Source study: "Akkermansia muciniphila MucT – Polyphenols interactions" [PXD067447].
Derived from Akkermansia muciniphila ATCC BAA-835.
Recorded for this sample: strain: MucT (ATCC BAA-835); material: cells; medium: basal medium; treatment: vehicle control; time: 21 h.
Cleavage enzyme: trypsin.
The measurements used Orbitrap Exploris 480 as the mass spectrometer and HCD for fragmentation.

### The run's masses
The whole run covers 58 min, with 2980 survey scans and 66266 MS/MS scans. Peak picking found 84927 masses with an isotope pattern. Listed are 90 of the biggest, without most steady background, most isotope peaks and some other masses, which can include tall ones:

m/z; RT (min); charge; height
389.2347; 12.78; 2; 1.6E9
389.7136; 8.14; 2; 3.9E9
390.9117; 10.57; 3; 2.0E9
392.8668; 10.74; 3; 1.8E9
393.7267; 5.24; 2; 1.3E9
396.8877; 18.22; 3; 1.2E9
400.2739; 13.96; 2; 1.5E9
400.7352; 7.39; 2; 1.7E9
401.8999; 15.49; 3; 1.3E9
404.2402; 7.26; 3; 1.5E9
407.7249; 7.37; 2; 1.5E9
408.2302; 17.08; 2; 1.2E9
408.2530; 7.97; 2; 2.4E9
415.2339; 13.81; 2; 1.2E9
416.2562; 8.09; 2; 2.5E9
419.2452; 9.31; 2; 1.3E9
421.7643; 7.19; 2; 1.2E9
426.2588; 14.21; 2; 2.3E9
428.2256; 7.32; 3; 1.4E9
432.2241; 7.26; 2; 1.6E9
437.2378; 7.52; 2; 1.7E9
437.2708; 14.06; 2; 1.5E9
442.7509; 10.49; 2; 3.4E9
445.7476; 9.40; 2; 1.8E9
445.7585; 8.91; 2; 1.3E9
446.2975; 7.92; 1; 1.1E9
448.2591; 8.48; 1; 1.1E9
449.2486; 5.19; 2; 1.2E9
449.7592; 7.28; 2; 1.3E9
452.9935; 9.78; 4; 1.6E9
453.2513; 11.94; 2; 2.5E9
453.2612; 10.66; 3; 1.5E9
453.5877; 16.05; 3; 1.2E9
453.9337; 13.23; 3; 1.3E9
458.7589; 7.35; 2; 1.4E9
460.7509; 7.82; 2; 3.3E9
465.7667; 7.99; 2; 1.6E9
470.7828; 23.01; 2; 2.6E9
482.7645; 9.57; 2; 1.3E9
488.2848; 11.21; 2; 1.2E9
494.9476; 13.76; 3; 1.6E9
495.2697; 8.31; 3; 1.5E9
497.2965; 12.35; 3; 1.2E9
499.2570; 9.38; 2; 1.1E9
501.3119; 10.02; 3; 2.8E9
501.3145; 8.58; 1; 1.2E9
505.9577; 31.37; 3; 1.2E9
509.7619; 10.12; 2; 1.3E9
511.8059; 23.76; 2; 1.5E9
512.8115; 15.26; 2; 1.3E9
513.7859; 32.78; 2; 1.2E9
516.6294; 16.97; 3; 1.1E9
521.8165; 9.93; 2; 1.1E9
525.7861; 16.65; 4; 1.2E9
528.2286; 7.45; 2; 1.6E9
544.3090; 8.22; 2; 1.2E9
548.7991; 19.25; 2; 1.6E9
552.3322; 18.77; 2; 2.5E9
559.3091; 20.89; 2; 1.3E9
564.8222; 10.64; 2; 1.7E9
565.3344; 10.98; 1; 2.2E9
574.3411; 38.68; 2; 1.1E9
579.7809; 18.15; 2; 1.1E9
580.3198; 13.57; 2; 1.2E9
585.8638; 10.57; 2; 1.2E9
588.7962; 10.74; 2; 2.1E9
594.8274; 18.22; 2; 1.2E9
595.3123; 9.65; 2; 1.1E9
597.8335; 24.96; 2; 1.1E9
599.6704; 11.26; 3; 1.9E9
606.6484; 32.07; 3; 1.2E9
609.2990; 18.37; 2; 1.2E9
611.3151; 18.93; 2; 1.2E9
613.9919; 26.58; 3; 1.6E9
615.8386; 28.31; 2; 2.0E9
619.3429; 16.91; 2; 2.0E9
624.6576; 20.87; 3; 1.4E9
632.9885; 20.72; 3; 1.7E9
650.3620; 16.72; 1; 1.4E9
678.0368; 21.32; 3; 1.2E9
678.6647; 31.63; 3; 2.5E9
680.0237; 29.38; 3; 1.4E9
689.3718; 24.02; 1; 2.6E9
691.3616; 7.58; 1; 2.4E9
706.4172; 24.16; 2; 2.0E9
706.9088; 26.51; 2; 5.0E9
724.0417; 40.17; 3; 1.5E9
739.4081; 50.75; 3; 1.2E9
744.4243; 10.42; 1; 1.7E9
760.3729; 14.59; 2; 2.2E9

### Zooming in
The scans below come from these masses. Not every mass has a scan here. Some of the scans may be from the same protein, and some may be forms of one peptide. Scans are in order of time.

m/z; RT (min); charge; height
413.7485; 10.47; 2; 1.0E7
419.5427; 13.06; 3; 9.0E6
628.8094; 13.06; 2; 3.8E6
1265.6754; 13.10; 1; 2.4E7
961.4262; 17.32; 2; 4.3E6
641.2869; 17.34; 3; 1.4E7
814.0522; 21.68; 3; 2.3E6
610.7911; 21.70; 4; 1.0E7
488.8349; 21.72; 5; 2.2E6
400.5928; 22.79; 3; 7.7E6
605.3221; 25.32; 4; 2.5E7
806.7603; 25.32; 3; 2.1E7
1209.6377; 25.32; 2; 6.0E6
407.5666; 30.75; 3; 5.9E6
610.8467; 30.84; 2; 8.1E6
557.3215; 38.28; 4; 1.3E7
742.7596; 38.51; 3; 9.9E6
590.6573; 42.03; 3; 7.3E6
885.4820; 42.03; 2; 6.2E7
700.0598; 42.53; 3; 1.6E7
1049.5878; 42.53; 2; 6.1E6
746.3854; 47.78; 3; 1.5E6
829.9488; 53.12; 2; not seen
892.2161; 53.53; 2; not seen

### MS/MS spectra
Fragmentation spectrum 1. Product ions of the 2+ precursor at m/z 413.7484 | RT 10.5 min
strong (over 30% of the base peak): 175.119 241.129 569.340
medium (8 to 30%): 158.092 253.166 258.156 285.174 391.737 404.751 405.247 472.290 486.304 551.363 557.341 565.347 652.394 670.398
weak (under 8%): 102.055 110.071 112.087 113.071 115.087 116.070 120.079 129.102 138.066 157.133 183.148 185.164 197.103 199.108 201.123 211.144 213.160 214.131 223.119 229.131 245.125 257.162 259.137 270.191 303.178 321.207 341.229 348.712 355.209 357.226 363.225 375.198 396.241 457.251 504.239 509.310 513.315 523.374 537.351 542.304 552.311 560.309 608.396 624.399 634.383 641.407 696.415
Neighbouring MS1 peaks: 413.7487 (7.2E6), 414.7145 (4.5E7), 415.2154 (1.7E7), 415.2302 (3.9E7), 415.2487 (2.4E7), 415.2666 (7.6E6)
Assignment: TRPPLSR, probability 98%
Protein: Tyrosine--tRNA ligase (Amuc_0140, B2ULU0)
Fragment ions:
112.087  imm(R-NH3)
158.092  y1-NH3+
175.119  y1+
183.148  int PL-CO
201.123  int LS
211.144  int PL
241.129  b2-NH3+
245.125  y2-NH3+
258.156  b2+
285.174  y5++
355.209  b3+
357.226  y3-H2O+
363.225  y6++
472.290  y4+
537.351  a5+
552.311  y5-NH3+
565.347  b5+
569.340  y5+

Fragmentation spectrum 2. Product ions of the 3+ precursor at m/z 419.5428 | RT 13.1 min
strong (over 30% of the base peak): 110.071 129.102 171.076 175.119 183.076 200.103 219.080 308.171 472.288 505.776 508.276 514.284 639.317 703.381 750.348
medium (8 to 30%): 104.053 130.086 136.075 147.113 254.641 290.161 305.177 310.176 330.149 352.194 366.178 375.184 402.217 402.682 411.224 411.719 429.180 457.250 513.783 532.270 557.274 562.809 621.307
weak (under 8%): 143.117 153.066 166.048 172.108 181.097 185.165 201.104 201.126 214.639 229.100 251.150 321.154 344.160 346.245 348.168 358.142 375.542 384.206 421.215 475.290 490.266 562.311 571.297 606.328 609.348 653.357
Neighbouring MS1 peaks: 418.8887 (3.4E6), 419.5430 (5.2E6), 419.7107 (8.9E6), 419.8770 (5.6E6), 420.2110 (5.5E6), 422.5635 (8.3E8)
Assignment: DMGLHPMEAKK, probability 99%
Protein: Tyrosine--tRNA ligase (Amuc_0140, B2ULU0)
Fragment ions:
104.053  imm(M)
110.071  imm(H)
129.102  y1-H2O+
130.086  y1-NH3+
147.113  y1+
219.080  a2+
308.171  int GLH
346.245  y3+
352.194  y6++
358.142  int PME
411.719  y7-H2O++
429.180  int PMEA
475.290  y4+
505.776  y9++
557.274  int PMEAK
571.297  y10++
606.328  y5+
703.381  y6+

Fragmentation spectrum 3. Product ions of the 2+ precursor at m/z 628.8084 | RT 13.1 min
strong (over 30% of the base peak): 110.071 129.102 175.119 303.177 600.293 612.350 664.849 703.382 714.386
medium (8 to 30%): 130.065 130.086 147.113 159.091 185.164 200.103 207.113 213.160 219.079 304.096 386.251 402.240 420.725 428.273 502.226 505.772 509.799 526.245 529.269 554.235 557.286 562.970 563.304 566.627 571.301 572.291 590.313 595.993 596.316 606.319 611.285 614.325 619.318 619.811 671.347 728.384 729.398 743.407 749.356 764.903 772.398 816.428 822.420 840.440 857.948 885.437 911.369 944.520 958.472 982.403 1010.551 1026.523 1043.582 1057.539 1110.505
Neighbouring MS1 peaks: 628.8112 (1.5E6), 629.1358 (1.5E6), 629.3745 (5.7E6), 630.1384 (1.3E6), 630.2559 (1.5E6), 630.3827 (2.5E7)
The same neutral mass as scan 2, at another charge and at about the same time. Shared peaks include scan 2's y1+, y5+, y6+, y9++ and y10++.
Assignment: DMGLHPMEAKK, probability 99%
Protein: Tyrosine--tRNA ligase (Amuc_0140, B2ULU0)
Fragment ions:
110.071  imm(H)
129.102  y1-H2O+
130.086  y1-NH3+
147.113  y1+
219.079  a2+
304.096  b3+
420.725  y7++
505.772  y9++
526.245  a5+
554.235  b5+
571.301  y10++
606.319  y5+
619.811  precursor-H2O++
703.382  y6+
822.420  y7-H2O+
840.440  y7+
911.369  b8+
982.403  b9+
1010.551  y9+
1110.505  b10+

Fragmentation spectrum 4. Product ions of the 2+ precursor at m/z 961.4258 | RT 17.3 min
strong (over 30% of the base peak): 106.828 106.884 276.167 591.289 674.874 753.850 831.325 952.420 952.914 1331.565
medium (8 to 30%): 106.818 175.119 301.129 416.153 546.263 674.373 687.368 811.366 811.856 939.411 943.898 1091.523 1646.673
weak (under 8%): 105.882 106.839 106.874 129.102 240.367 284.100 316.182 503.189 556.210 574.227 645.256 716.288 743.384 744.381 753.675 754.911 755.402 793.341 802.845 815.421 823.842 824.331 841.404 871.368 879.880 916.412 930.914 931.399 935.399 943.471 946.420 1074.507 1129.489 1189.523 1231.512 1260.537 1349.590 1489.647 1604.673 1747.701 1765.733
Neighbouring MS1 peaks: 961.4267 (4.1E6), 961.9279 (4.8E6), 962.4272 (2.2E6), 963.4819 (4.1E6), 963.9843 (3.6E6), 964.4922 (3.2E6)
Assignment: YHDSAAADAARSDWETR, probability 99%
Protein: Tyrosine--tRNA ligase (Amuc_0140, B2ULU0)
Fragment ions:
175.119  y1+
276.167  y2+
301.129  b2+
416.153  b3+
503.189  b4+
546.263  y9++
556.210  b5-H2O+
574.227  b5+
591.289  y4+
645.256  b6+
716.288  b7+
753.850  y14++
793.341  y6+
802.845  y15-NH3++
811.366  y15++
823.842  b15++
831.325  b8+
871.368  y16-NH3++
879.880  y16++
952.420  precursor-H2O++
952.914  precursor-NH3++
1074.507  y9-NH3+
1091.523  y9+
1129.489  b11+
1189.523  y10-NH3+
1260.537  y11-NH3+
1331.565  b13+
1489.647  y14-NH3+
1604.673  y15-NH3+
1646.673  b15+
1747.701  b16+

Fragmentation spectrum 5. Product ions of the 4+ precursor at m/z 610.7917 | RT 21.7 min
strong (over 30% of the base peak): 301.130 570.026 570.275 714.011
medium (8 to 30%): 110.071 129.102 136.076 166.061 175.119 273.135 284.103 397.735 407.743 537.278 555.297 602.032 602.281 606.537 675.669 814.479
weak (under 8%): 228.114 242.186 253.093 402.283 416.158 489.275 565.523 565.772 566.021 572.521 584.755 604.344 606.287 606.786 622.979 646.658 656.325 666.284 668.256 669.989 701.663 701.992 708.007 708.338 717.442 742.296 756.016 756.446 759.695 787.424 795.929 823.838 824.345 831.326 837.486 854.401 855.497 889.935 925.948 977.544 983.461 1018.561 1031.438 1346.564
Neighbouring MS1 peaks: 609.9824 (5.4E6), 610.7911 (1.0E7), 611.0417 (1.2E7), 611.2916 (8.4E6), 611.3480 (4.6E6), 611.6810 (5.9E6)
Relative to scan 4, this peptide measures about 518.30 Da heavier. Shared peaks include that scan's b2+, b3+, b8+, b15++ and y1+.
Assignment: YHDSAAADAARSDWETRFSKR, probability 99%
Protein: Tyrosine--tRNA ligase (Amuc_0140, B2ULU0)
Fragment ions:
110.071  imm(H)
136.076  imm(Y)
175.119  y1+
253.093  int HD
273.135  a2+
301.130  b2+
397.735  y6++
416.158  b3+
537.278  y13+++
555.297  y8++
570.026  y20++++
570.275  y20++++ 13C
606.287  precursor-H2O++++
606.537  precursor-NH3++++
606.786  precursor-NH3++++ 13C
622.979  y16+++
646.658  y17+++
656.325  y10++
666.284  b13++
675.669  y18+++
714.011  y19+++
756.016  b20+++
759.695  y20+++
823.838  b15++
824.345  b15++ 13C
831.326  b8+
889.935  y15-NH3++
Probably mixed in: LKQAVDTVYPLSDVRK/3 at m/z 611.35, with b2+ 242.186, y3+ 402.283, y5+ 604.344, y7+ 814.479, b8+ 855.497, y8+ 977.544, b9+ 1018.561

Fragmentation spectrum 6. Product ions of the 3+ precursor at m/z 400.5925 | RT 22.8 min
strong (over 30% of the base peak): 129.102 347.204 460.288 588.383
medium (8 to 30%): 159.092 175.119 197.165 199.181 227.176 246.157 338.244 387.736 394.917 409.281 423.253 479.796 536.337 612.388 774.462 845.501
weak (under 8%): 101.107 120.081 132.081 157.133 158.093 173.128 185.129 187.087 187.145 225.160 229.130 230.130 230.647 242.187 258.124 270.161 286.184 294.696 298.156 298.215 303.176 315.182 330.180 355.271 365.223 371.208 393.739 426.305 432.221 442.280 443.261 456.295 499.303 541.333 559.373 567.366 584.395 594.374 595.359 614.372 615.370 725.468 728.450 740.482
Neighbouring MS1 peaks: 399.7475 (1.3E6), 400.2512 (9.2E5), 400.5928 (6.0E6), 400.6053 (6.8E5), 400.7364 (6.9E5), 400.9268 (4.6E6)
Assignment: KLLAWKITAR, probability 99%
Protein: Tyrosine--tRNA ligase (Amuc_0140, B2ULU0)
Fragment ions:
101.107  a1+
157.133  int LA-CO
158.093  y1-NH3+
159.092  imm(W)
175.119  y1+
185.129  int LA
199.181  int LL-CO
225.160  b2-NH3+
227.176  int LL
229.130  y2-NH3+
230.130  int AW-CO
230.647  y4++
242.187  b2+
246.157  y2+
258.124  int AW
286.184  y5-NH3++
294.696  y5++
298.215  int LLA
315.182  int WK
330.180  y3-NH3+
338.244  b3-NH3+
347.204  y3+
355.271  b3+
371.208  int LAW
387.736  y6++
394.917  precursor-NH3+++
409.281  b4-NH3+
423.253  y7++
426.305  b4+
442.280  y4-H2O+
443.261  y4-NH3+
460.288  y4+
479.796  y8++
499.303  int LAWK
536.337  y9++
584.395  a5+
588.383  y5+
594.374  b5-H2O+
595.359  b5-NH3+
612.388  b5+
740.482  b6+
774.462  y6+
845.501  y7+

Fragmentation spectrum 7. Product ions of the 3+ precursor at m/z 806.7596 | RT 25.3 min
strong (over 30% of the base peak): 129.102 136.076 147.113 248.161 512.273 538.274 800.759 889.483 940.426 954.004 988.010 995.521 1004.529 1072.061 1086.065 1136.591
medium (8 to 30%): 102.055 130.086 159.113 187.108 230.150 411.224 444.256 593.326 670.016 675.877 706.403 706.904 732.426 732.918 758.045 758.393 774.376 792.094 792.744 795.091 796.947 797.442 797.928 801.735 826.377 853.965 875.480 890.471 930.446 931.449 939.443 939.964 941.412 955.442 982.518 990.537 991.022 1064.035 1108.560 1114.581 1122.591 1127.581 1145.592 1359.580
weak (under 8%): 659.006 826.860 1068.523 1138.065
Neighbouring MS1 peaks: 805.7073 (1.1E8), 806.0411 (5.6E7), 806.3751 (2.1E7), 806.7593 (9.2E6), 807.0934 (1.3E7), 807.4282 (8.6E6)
Assignment: SVTRPPLSREQVLENAETYTK, probability 99%
Protein: Tyrosine--tRNA ligase (Amuc_0140, B2ULU0)
Fragment ions:
102.055  imm(E)
129.102  y1-H2O+
130.086  y1-NH3+
136.076  imm(Y)
147.113  y1+
159.113  a2+
187.108  b2+
230.150  y2-H2O+
248.161  y2+
411.224  y3+
444.256  b4+
512.273  y4+
675.877  b12++
732.426  b13++
796.947  b14++
797.442  b14++ 13C
800.759  precursor-H2O+++
853.965  b15++
889.483  b16++
954.004  b17++
955.442  y8+
988.010  y17++
995.521  b18-H2O++
1004.529  b18++
1068.523  y9+
1086.065  b19++
1127.581  b20-H2O++
1136.591  b20++

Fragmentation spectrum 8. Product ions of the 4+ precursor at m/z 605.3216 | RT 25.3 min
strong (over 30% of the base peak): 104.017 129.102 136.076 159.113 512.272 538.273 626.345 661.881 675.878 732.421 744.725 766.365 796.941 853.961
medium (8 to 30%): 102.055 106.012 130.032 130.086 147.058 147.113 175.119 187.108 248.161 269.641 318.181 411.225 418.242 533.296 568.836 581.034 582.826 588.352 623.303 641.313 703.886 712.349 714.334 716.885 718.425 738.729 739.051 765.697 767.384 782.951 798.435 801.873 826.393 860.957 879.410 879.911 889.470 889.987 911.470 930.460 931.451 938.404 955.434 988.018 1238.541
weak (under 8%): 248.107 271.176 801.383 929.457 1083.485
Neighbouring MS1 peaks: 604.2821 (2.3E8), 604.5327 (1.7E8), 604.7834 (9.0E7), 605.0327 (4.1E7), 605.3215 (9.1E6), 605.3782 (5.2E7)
The same neutral mass as scan 7, at another charge and at about the same time. The peaks in common include scan 7's b14++, b15++, y1+, y2+, y3+, y4+, y8+ and y17++.
Assignment: SVTRPPLSREQVLENAETYTK, probability 99%
Protein: Tyrosine--tRNA ligase (Amuc_0140, B2ULU0)
Fragment ions:
102.055  imm(E)
129.102  y1-H2O+
130.086  y1-NH3+
136.076  imm(Y)
147.113  y1+
159.113  a2+
187.108  b2+
248.161  y2+
411.225  y3+
512.272  y4+
623.303  y5-H2O+
626.345  b11++
641.313  y5+
675.878  b12++
712.349  y6+
732.421  b13++
744.725  y19+++
796.941  b14++
826.393  y7+
853.961  b15++
938.404  y8-NH3+
955.434  y8+
988.018  y17++

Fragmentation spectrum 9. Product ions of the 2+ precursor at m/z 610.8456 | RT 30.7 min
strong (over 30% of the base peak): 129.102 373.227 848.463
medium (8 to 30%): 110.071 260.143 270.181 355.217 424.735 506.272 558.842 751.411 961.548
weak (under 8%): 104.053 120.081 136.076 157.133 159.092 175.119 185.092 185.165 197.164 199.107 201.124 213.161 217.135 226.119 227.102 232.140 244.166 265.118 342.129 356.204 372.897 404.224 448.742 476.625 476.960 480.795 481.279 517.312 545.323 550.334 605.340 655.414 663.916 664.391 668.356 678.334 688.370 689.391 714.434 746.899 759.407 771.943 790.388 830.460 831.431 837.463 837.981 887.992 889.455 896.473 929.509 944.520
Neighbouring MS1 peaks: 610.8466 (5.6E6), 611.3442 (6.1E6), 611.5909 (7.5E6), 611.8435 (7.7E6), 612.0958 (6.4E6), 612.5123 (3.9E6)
Assignment: MKLPSFITAGR, probability 99%
Protein: LPS biosynthesis protein-like protein (Amuc_1750, B2UML2)
Fragment ions:
104.053  imm(M)
120.081  imm(F)
175.119  y1+
185.092  int PS
232.140  y2+
260.143  b2+
355.217  b3-H2O+
356.204  b3-NH3+
373.227  b3+
404.224  y4+
424.735  y8++
481.279  y9++
517.312  y5+
545.323  y10++
751.411  y7+
830.460  y8-H2O+
831.431  y8-NH3+
848.463  y8+
944.520  y9-NH3+
961.548  y9+

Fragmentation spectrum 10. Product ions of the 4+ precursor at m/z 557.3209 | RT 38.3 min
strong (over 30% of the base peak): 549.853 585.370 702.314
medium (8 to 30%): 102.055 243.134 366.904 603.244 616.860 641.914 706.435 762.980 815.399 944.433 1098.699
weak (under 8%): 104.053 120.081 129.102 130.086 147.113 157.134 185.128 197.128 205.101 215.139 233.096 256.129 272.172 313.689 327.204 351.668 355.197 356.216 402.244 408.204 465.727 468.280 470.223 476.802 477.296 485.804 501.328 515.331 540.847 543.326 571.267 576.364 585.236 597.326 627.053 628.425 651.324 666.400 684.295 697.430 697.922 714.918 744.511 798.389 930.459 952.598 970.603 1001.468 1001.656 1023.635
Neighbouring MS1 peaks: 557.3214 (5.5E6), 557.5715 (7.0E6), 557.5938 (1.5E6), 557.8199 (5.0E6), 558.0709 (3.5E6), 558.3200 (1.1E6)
Assignment: MTDPSAVLELAPGSILRLSKK, probability 99%
Protein: Tyrosine--tRNA ligase (Amuc_0140, B2ULU0)
Fragment ions:
102.055  imm(E)
104.053  imm(M)
129.102  y1-H2O+
130.086  y1-NH3+
147.113  y1+
157.134  int LA-CO
185.128  int LA
205.101  a2+
215.139  int LE-CO
233.096  b2+
243.134  int LE
256.129  int PSA
355.197  int PSAV
356.216  int LEL
366.904  y10+++
468.280  int PSAVL
501.328  y9++
540.847  y10-H2O++
549.853  y10++
576.364  y11-H2O++
585.236  b6-H2O+
585.370  y11++
597.326  int PSAVLE
603.244  b6+
627.053  y18+++
641.914  y12++
697.430  y13-H2O++
697.922  y13-NH3++
702.314  b7+
706.435  y13++
744.511  y6+
762.980  y14++
815.399  b8+
944.433  b9+
1001.656  y9+
1098.699  y10+

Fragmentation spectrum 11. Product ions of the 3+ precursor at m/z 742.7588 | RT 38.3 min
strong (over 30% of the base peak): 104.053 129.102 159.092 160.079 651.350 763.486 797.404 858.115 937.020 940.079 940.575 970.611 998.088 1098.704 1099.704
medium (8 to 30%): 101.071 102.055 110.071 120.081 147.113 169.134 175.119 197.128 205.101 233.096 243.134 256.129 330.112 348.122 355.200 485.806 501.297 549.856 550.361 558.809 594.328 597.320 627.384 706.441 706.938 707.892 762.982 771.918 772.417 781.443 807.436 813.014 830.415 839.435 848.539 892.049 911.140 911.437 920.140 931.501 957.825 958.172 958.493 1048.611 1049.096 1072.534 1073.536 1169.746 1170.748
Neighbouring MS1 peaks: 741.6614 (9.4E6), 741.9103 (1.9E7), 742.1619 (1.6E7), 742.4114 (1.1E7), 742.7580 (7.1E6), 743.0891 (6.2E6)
Same neutral mass as scan 10, in a different charge state and at about the same time. The peaks in common include scan 10's b2+, y1+, y10+, y10++, y13++ and y14++.
Assignment: MTDPSAVLELAPGSILRLSKK, probability 90%
Protein: Tyrosine--tRNA ligase (Amuc_0140, B2ULU0)
Fragment ions:
102.055  imm(E)
104.053  imm(M)
129.102  y1-H2O+
147.113  y1+
205.101  a2+
233.096  b2+
256.129  int PSA
330.112  b3-H2O+
348.122  b3+
355.200  int PSAV
549.856  y10++
550.361  y10++ 13C
706.441  y13++
706.938  y13++ 13C
762.982  y14++
763.486  y14++ 13C
940.079  y18++
1098.704  y10+
1099.704  y10+ 13C
1169.746  y11+
1170.748  y11+ 13C

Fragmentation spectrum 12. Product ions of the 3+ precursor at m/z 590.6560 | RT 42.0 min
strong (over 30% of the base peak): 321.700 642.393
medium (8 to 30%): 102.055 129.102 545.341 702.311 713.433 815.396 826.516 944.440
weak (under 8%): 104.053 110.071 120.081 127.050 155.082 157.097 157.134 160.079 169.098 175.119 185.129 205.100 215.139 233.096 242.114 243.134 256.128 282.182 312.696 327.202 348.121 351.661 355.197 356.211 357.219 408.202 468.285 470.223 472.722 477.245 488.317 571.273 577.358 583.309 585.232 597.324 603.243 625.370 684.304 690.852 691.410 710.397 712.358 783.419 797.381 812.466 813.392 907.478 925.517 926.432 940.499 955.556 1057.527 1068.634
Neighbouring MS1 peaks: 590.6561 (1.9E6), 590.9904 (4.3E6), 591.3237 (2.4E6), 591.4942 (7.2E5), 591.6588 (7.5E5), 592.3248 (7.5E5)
Relative to scan 10, this peptide measures about 456.31 Da lighter. Recurring here: scan 10's b2+, b6+, b7+, b8+ and b9+. Shifted by that mass, divided by the ion's charge: that scan's y9+ to 545.341 (y5+ here), y10+ to 642.393 (y6+ here), y10++ to 321.700 (y6++ here), y11++ to 357.219 (y7++ here).
Assignment: MTDPSAVLELAPGSILR, probability 99%
Protein: Tyrosine--tRNA ligase (Amuc_0140, B2ULU0)
Fragment ions:
102.055  imm(E)
104.053  imm(M)
155.082  int PG
157.134  int LA-CO
169.098  int AP
175.119  y1+
185.129  int LA
205.100  a2+
215.139  int LE-CO
233.096  b2+
242.114  int PGS
243.134  int LE
256.128  int PSA
282.182  int LAP
312.696  y6-H2O++
321.700  y6++
348.121  b3+
355.197  int PSAV
357.219  y7++
468.285  int PSAVL
488.317  y4+
545.341  y5+
585.232  b6-H2O+
597.324  int PSAVLE
603.243  b6+
625.370  y6-NH3+
642.393  y6+
684.304  b7-H2O+
702.311  b7+
713.433  y7+
797.381  b8-H2O+
815.396  b8+
826.516  y8+
926.432  b9-H2O+
944.440  b9+
955.556  y9+
1057.527  b10+
1068.634  y10+

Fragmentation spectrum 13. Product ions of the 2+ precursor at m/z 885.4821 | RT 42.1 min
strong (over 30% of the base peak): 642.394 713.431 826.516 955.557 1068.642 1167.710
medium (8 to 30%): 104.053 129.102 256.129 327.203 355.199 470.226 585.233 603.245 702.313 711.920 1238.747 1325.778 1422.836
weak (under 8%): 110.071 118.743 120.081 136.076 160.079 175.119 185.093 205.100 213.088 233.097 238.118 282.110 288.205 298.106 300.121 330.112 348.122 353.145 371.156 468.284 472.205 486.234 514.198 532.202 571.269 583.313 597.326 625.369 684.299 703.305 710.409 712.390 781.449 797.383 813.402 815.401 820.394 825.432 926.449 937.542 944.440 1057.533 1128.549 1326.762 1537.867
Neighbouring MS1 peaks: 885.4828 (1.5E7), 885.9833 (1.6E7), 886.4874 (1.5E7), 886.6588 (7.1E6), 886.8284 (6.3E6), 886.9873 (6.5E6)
Same neutral mass as scan 12, in a different charge state and at about the same time. The peaks in common include that scan's b9+, b10+, y1+, y6+, y7+, y8+, y9+ and y10+.
Assignment: MTDPSAVLELAPGSILR, probability 99%
Protein: Tyrosine--tRNA ligase (Amuc_0140, B2ULU0)
Fragment ions:
104.053  imm(M)
175.119  y1+
185.093  int PS
205.100  a2+
213.088  int DP
233.097  b2+
238.118  int PSA-H2O
256.129  int PSA
282.110  int DPS-H2O
288.205  y2+
300.121  int DPS
330.112  b3-H2O+
348.122  b3+
355.199  int PSAV
371.156  int DPSA
468.284  int PSAVL
514.198  b5-H2O+
585.233  b6-H2O+
597.326  int PSAVLE
603.245  b6+
625.369  y6-NH3+
642.394  y6+
684.299  b7-H2O+
702.313  b7+
711.920  y14++
713.431  y7+
797.383  b8-H2O+
815.401  b8+
826.516  y8+
937.542  y9-H2O+
944.440  b9+
955.557  y9+
1057.533  b10+
1068.642  y10+
1167.710  y11+
1238.747  y12+
1325.778  y13+
1422.836  y14+
1537.867  y15+

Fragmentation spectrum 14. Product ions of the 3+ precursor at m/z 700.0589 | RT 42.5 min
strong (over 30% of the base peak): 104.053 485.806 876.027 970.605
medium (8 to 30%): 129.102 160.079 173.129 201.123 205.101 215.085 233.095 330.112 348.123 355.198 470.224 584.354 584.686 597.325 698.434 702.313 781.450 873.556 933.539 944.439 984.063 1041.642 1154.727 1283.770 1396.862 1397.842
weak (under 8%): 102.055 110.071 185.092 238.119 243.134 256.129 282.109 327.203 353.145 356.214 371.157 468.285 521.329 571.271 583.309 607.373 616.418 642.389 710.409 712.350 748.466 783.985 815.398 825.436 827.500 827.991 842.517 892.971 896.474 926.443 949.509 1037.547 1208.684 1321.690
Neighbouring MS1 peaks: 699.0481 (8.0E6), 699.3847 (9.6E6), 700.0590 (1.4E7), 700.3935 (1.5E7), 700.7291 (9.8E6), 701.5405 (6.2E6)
Relative to scan 10, this peptide measures about 128.10 Da lighter. The peaks in common include scan 10's b2+, b7+, b8+ and b9+. Shifted by that mass, divided by the ion's charge: scan 10's y6+ to 616.418 (y5+ here), y9+ to 873.556 (y8+ here), y10+ to 970.605 (y9+ here), y10++ to 485.806 (y9++ here), y11++ to 521.329 (y10++ here).
Assignment: MTDPSAVLELAPGSILRLSK, probability 99%
Protein: Tyrosine--tRNA ligase (Amuc_0140, B2ULU0)
Fragment ions:
102.055  imm(E)
104.053  imm(M)
129.102  y1-H2O+
173.129  int SI-CO
185.092  int PS
201.123  int SI
205.101  a2+
215.085  b2-H2O+
233.095  b2+
238.119  int PSA-H2O
243.134  int LE
256.129  int PSA
330.112  b3-H2O+
348.123  b3+
355.198  int PSAV
371.157  int DPSA
468.285  int PSAVL
485.806  y9++
521.329  y10++
584.354  y17+++
584.686  y17+++ 13C
597.325  int PSAVLE
616.418  y5+
642.389  y12++
702.313  b7+
748.466  y14++
783.985  y15++
815.398  b8+
827.500  y16++
873.556  y8+
876.027  y17++
933.539  y18++
944.439  b9+
970.605  y9+
984.063  y19++
1041.642  y10+
1154.727  y11+
1283.770  y12+
1396.862  y13+

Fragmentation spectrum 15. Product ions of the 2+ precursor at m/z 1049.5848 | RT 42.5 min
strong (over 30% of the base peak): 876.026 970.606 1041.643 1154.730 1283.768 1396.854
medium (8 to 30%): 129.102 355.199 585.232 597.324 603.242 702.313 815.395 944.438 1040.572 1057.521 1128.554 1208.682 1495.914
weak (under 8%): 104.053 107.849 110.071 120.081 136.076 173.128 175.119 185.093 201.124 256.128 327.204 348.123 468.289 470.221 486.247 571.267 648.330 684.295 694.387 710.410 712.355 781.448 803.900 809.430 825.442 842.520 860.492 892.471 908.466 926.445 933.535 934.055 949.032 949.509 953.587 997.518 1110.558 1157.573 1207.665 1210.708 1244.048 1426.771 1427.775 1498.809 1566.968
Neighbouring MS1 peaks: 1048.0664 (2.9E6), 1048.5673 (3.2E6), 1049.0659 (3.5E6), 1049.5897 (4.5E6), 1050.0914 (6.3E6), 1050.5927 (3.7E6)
Same neutral mass as scan 14, at another charge and at about the same time. Shared peaks include scan 14's b9+, y9+, y10+, y11+, y12+, y13+, y17++ and y18++.
Assignment: MTDPSAVLELAPGSILRLSK, probability 90%
Protein: Tyrosine--tRNA ligase (Amuc_0140, B2ULU0)
Fragment ions:
104.053  imm(M)
129.102  y1-H2O+
173.128  int SI-CO
185.093  int PS
201.124  int SI
256.128  int PSA
348.123  b3+
355.199  int PSAV
585.232  b6-H2O+
597.324  int PSAVLE
603.242  b6+
684.295  b7-H2O+
702.313  b7+
815.395  b8+
876.026  y17++
933.535  y18++
944.438  b9+
953.587  y9-NH3+
970.606  y9+
1040.572  precursor-H2O++
1041.643  y10+
1057.521  b10+
1110.558  b11-H2O+
1128.554  b11+
1154.730  y11+
1283.768  y12+
1396.854  y13+
1495.914  y14+
1566.968  y15+

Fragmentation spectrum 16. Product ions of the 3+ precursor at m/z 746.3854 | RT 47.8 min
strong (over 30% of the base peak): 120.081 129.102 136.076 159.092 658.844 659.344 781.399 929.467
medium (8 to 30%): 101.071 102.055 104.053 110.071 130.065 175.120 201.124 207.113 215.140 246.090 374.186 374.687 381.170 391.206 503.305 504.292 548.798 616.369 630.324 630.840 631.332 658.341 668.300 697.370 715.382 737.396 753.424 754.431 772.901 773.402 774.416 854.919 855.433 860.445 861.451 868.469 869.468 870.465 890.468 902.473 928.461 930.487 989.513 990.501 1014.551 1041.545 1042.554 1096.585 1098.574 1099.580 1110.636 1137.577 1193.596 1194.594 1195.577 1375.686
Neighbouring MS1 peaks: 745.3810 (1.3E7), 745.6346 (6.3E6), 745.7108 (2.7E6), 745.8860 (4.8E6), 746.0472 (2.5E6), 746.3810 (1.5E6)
Assignment: RPADGGNIFLGFEIPFAGPCR selected as M+3, probability 70%
Protein: LPS biosynthesis protein-like protein (Amuc_1750, B2UML2), if the peptide is right
Fragment ions:
102.055  imm(E)
120.081  imm(F)
175.120  y1+
374.186  y7++
374.687  y7++ 13C
391.206  b8++
668.300  b7+
781.399  b8+
860.445  y8+
861.451  y8+ 13C
928.461  b9+
929.467  b9+ 13C
930.487  b18++
1041.545  b10+
1042.554  b10+ 13C
1098.574  b11+
1099.580  b11+ 13C
1193.596  y11+
1194.594  y11+ 13C

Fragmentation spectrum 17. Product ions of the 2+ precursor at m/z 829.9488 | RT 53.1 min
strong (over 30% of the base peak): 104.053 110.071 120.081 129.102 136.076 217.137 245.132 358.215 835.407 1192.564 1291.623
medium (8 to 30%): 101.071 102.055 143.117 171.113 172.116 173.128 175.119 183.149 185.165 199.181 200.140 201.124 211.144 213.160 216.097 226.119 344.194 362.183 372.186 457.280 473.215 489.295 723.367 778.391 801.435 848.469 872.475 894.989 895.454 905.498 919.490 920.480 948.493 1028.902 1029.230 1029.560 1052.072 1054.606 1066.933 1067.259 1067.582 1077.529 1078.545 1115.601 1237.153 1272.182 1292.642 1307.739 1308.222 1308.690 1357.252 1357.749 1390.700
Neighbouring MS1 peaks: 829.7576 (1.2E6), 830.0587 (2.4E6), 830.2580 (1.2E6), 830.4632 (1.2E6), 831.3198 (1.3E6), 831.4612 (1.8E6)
Assignment: no peptide assigned

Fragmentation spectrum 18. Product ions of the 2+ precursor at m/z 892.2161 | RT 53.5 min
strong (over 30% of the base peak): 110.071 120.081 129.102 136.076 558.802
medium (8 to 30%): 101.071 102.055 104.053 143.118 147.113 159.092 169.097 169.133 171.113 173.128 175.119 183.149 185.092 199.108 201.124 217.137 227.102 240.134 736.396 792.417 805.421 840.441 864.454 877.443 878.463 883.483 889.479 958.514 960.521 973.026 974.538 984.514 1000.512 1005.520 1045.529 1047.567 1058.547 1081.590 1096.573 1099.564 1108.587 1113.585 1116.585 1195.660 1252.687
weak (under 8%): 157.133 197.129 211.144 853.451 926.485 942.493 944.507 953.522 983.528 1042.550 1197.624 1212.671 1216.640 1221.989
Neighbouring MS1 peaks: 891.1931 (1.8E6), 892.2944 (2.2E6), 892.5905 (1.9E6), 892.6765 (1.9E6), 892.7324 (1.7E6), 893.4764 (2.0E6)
Assignment: none found

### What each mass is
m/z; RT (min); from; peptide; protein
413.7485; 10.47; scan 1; TRPPLSR; Tyrosine--tRNA ligase (B2ULU0)
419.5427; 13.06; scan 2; DMGLHPMEAKK; Tyrosine--tRNA ligase (B2ULU0)
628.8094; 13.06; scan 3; DMGLHPMEAKK; Tyrosine--tRNA ligase (B2ULU0)
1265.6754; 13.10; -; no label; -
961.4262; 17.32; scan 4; YHDSAAADAARSDWETR; Tyrosine--tRNA ligase (B2ULU0)
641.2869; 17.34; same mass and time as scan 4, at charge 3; YHDSAAADAARSDWETR; Tyrosine--tRNA ligase (B2ULU0)
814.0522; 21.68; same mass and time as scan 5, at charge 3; YHDSAAADAARSDWETRFSKR; Tyrosine--tRNA ligase (B2ULU0)
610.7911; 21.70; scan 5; YHDSAAADAARSDWETRFSKR; Tyrosine--tRNA ligase (B2ULU0)
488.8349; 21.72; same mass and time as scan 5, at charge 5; YHDSAAADAARSDWETRFSKR; Tyrosine--tRNA ligase (B2ULU0)
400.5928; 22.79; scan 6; KLLAWKITAR; Tyrosine--tRNA ligase (B2ULU0)
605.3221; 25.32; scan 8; SVTRPPLSREQVLENAETYTK; Tyrosine--tRNA ligase (B2ULU0)
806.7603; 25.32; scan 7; SVTRPPLSREQVLENAETYTK; Tyrosine--tRNA ligase (B2ULU0)
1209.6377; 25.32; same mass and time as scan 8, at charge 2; SVTRPPLSREQVLENAETYTK; Tyrosine--tRNA ligase (B2ULU0)
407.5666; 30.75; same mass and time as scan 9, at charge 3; MKLPSFITAGR; LPS biosynthesis protein-like protein (B2UML2)
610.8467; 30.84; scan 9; MKLPSFITAGR; LPS biosynthesis protein-like protein (B2UML2)
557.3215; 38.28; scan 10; MTDPSAVLELAPGSILRLSKK; Tyrosine--tRNA ligase (B2ULU0)
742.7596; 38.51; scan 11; MTDPSAVLELAPGSILRLSKK; Tyrosine--tRNA ligase (B2ULU0)
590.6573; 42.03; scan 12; MTDPSAVLELAPGSILR; Tyrosine--tRNA ligase (B2ULU0)
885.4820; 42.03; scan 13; MTDPSAVLELAPGSILR; Tyrosine--tRNA ligase (B2ULU0)
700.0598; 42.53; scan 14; MTDPSAVLELAPGSILRLSK; Tyrosine--tRNA ligase (B2ULU0)
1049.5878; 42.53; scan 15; MTDPSAVLELAPGSILRLSK; Tyrosine--tRNA ligase (B2ULU0)
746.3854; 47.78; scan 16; RPADGGNIFLGFEIPFAGPCR selected as M+3 (uncertain); LPS biosynthesis protein-like protein (B2UML2), if the peptide is right
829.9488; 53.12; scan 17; no label; -
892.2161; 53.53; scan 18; no label; -

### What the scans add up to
- Scans 1, 2, 3, 4, 5, 6, 7, 8, 10, 11, 12, 13, 14 and 15: 9 peptides of Tyrosine--tRNA ligase (Amuc_0140, B2ULU0). These scans cover residues 85-105, 268-308 and 367-387 of its 393 residues.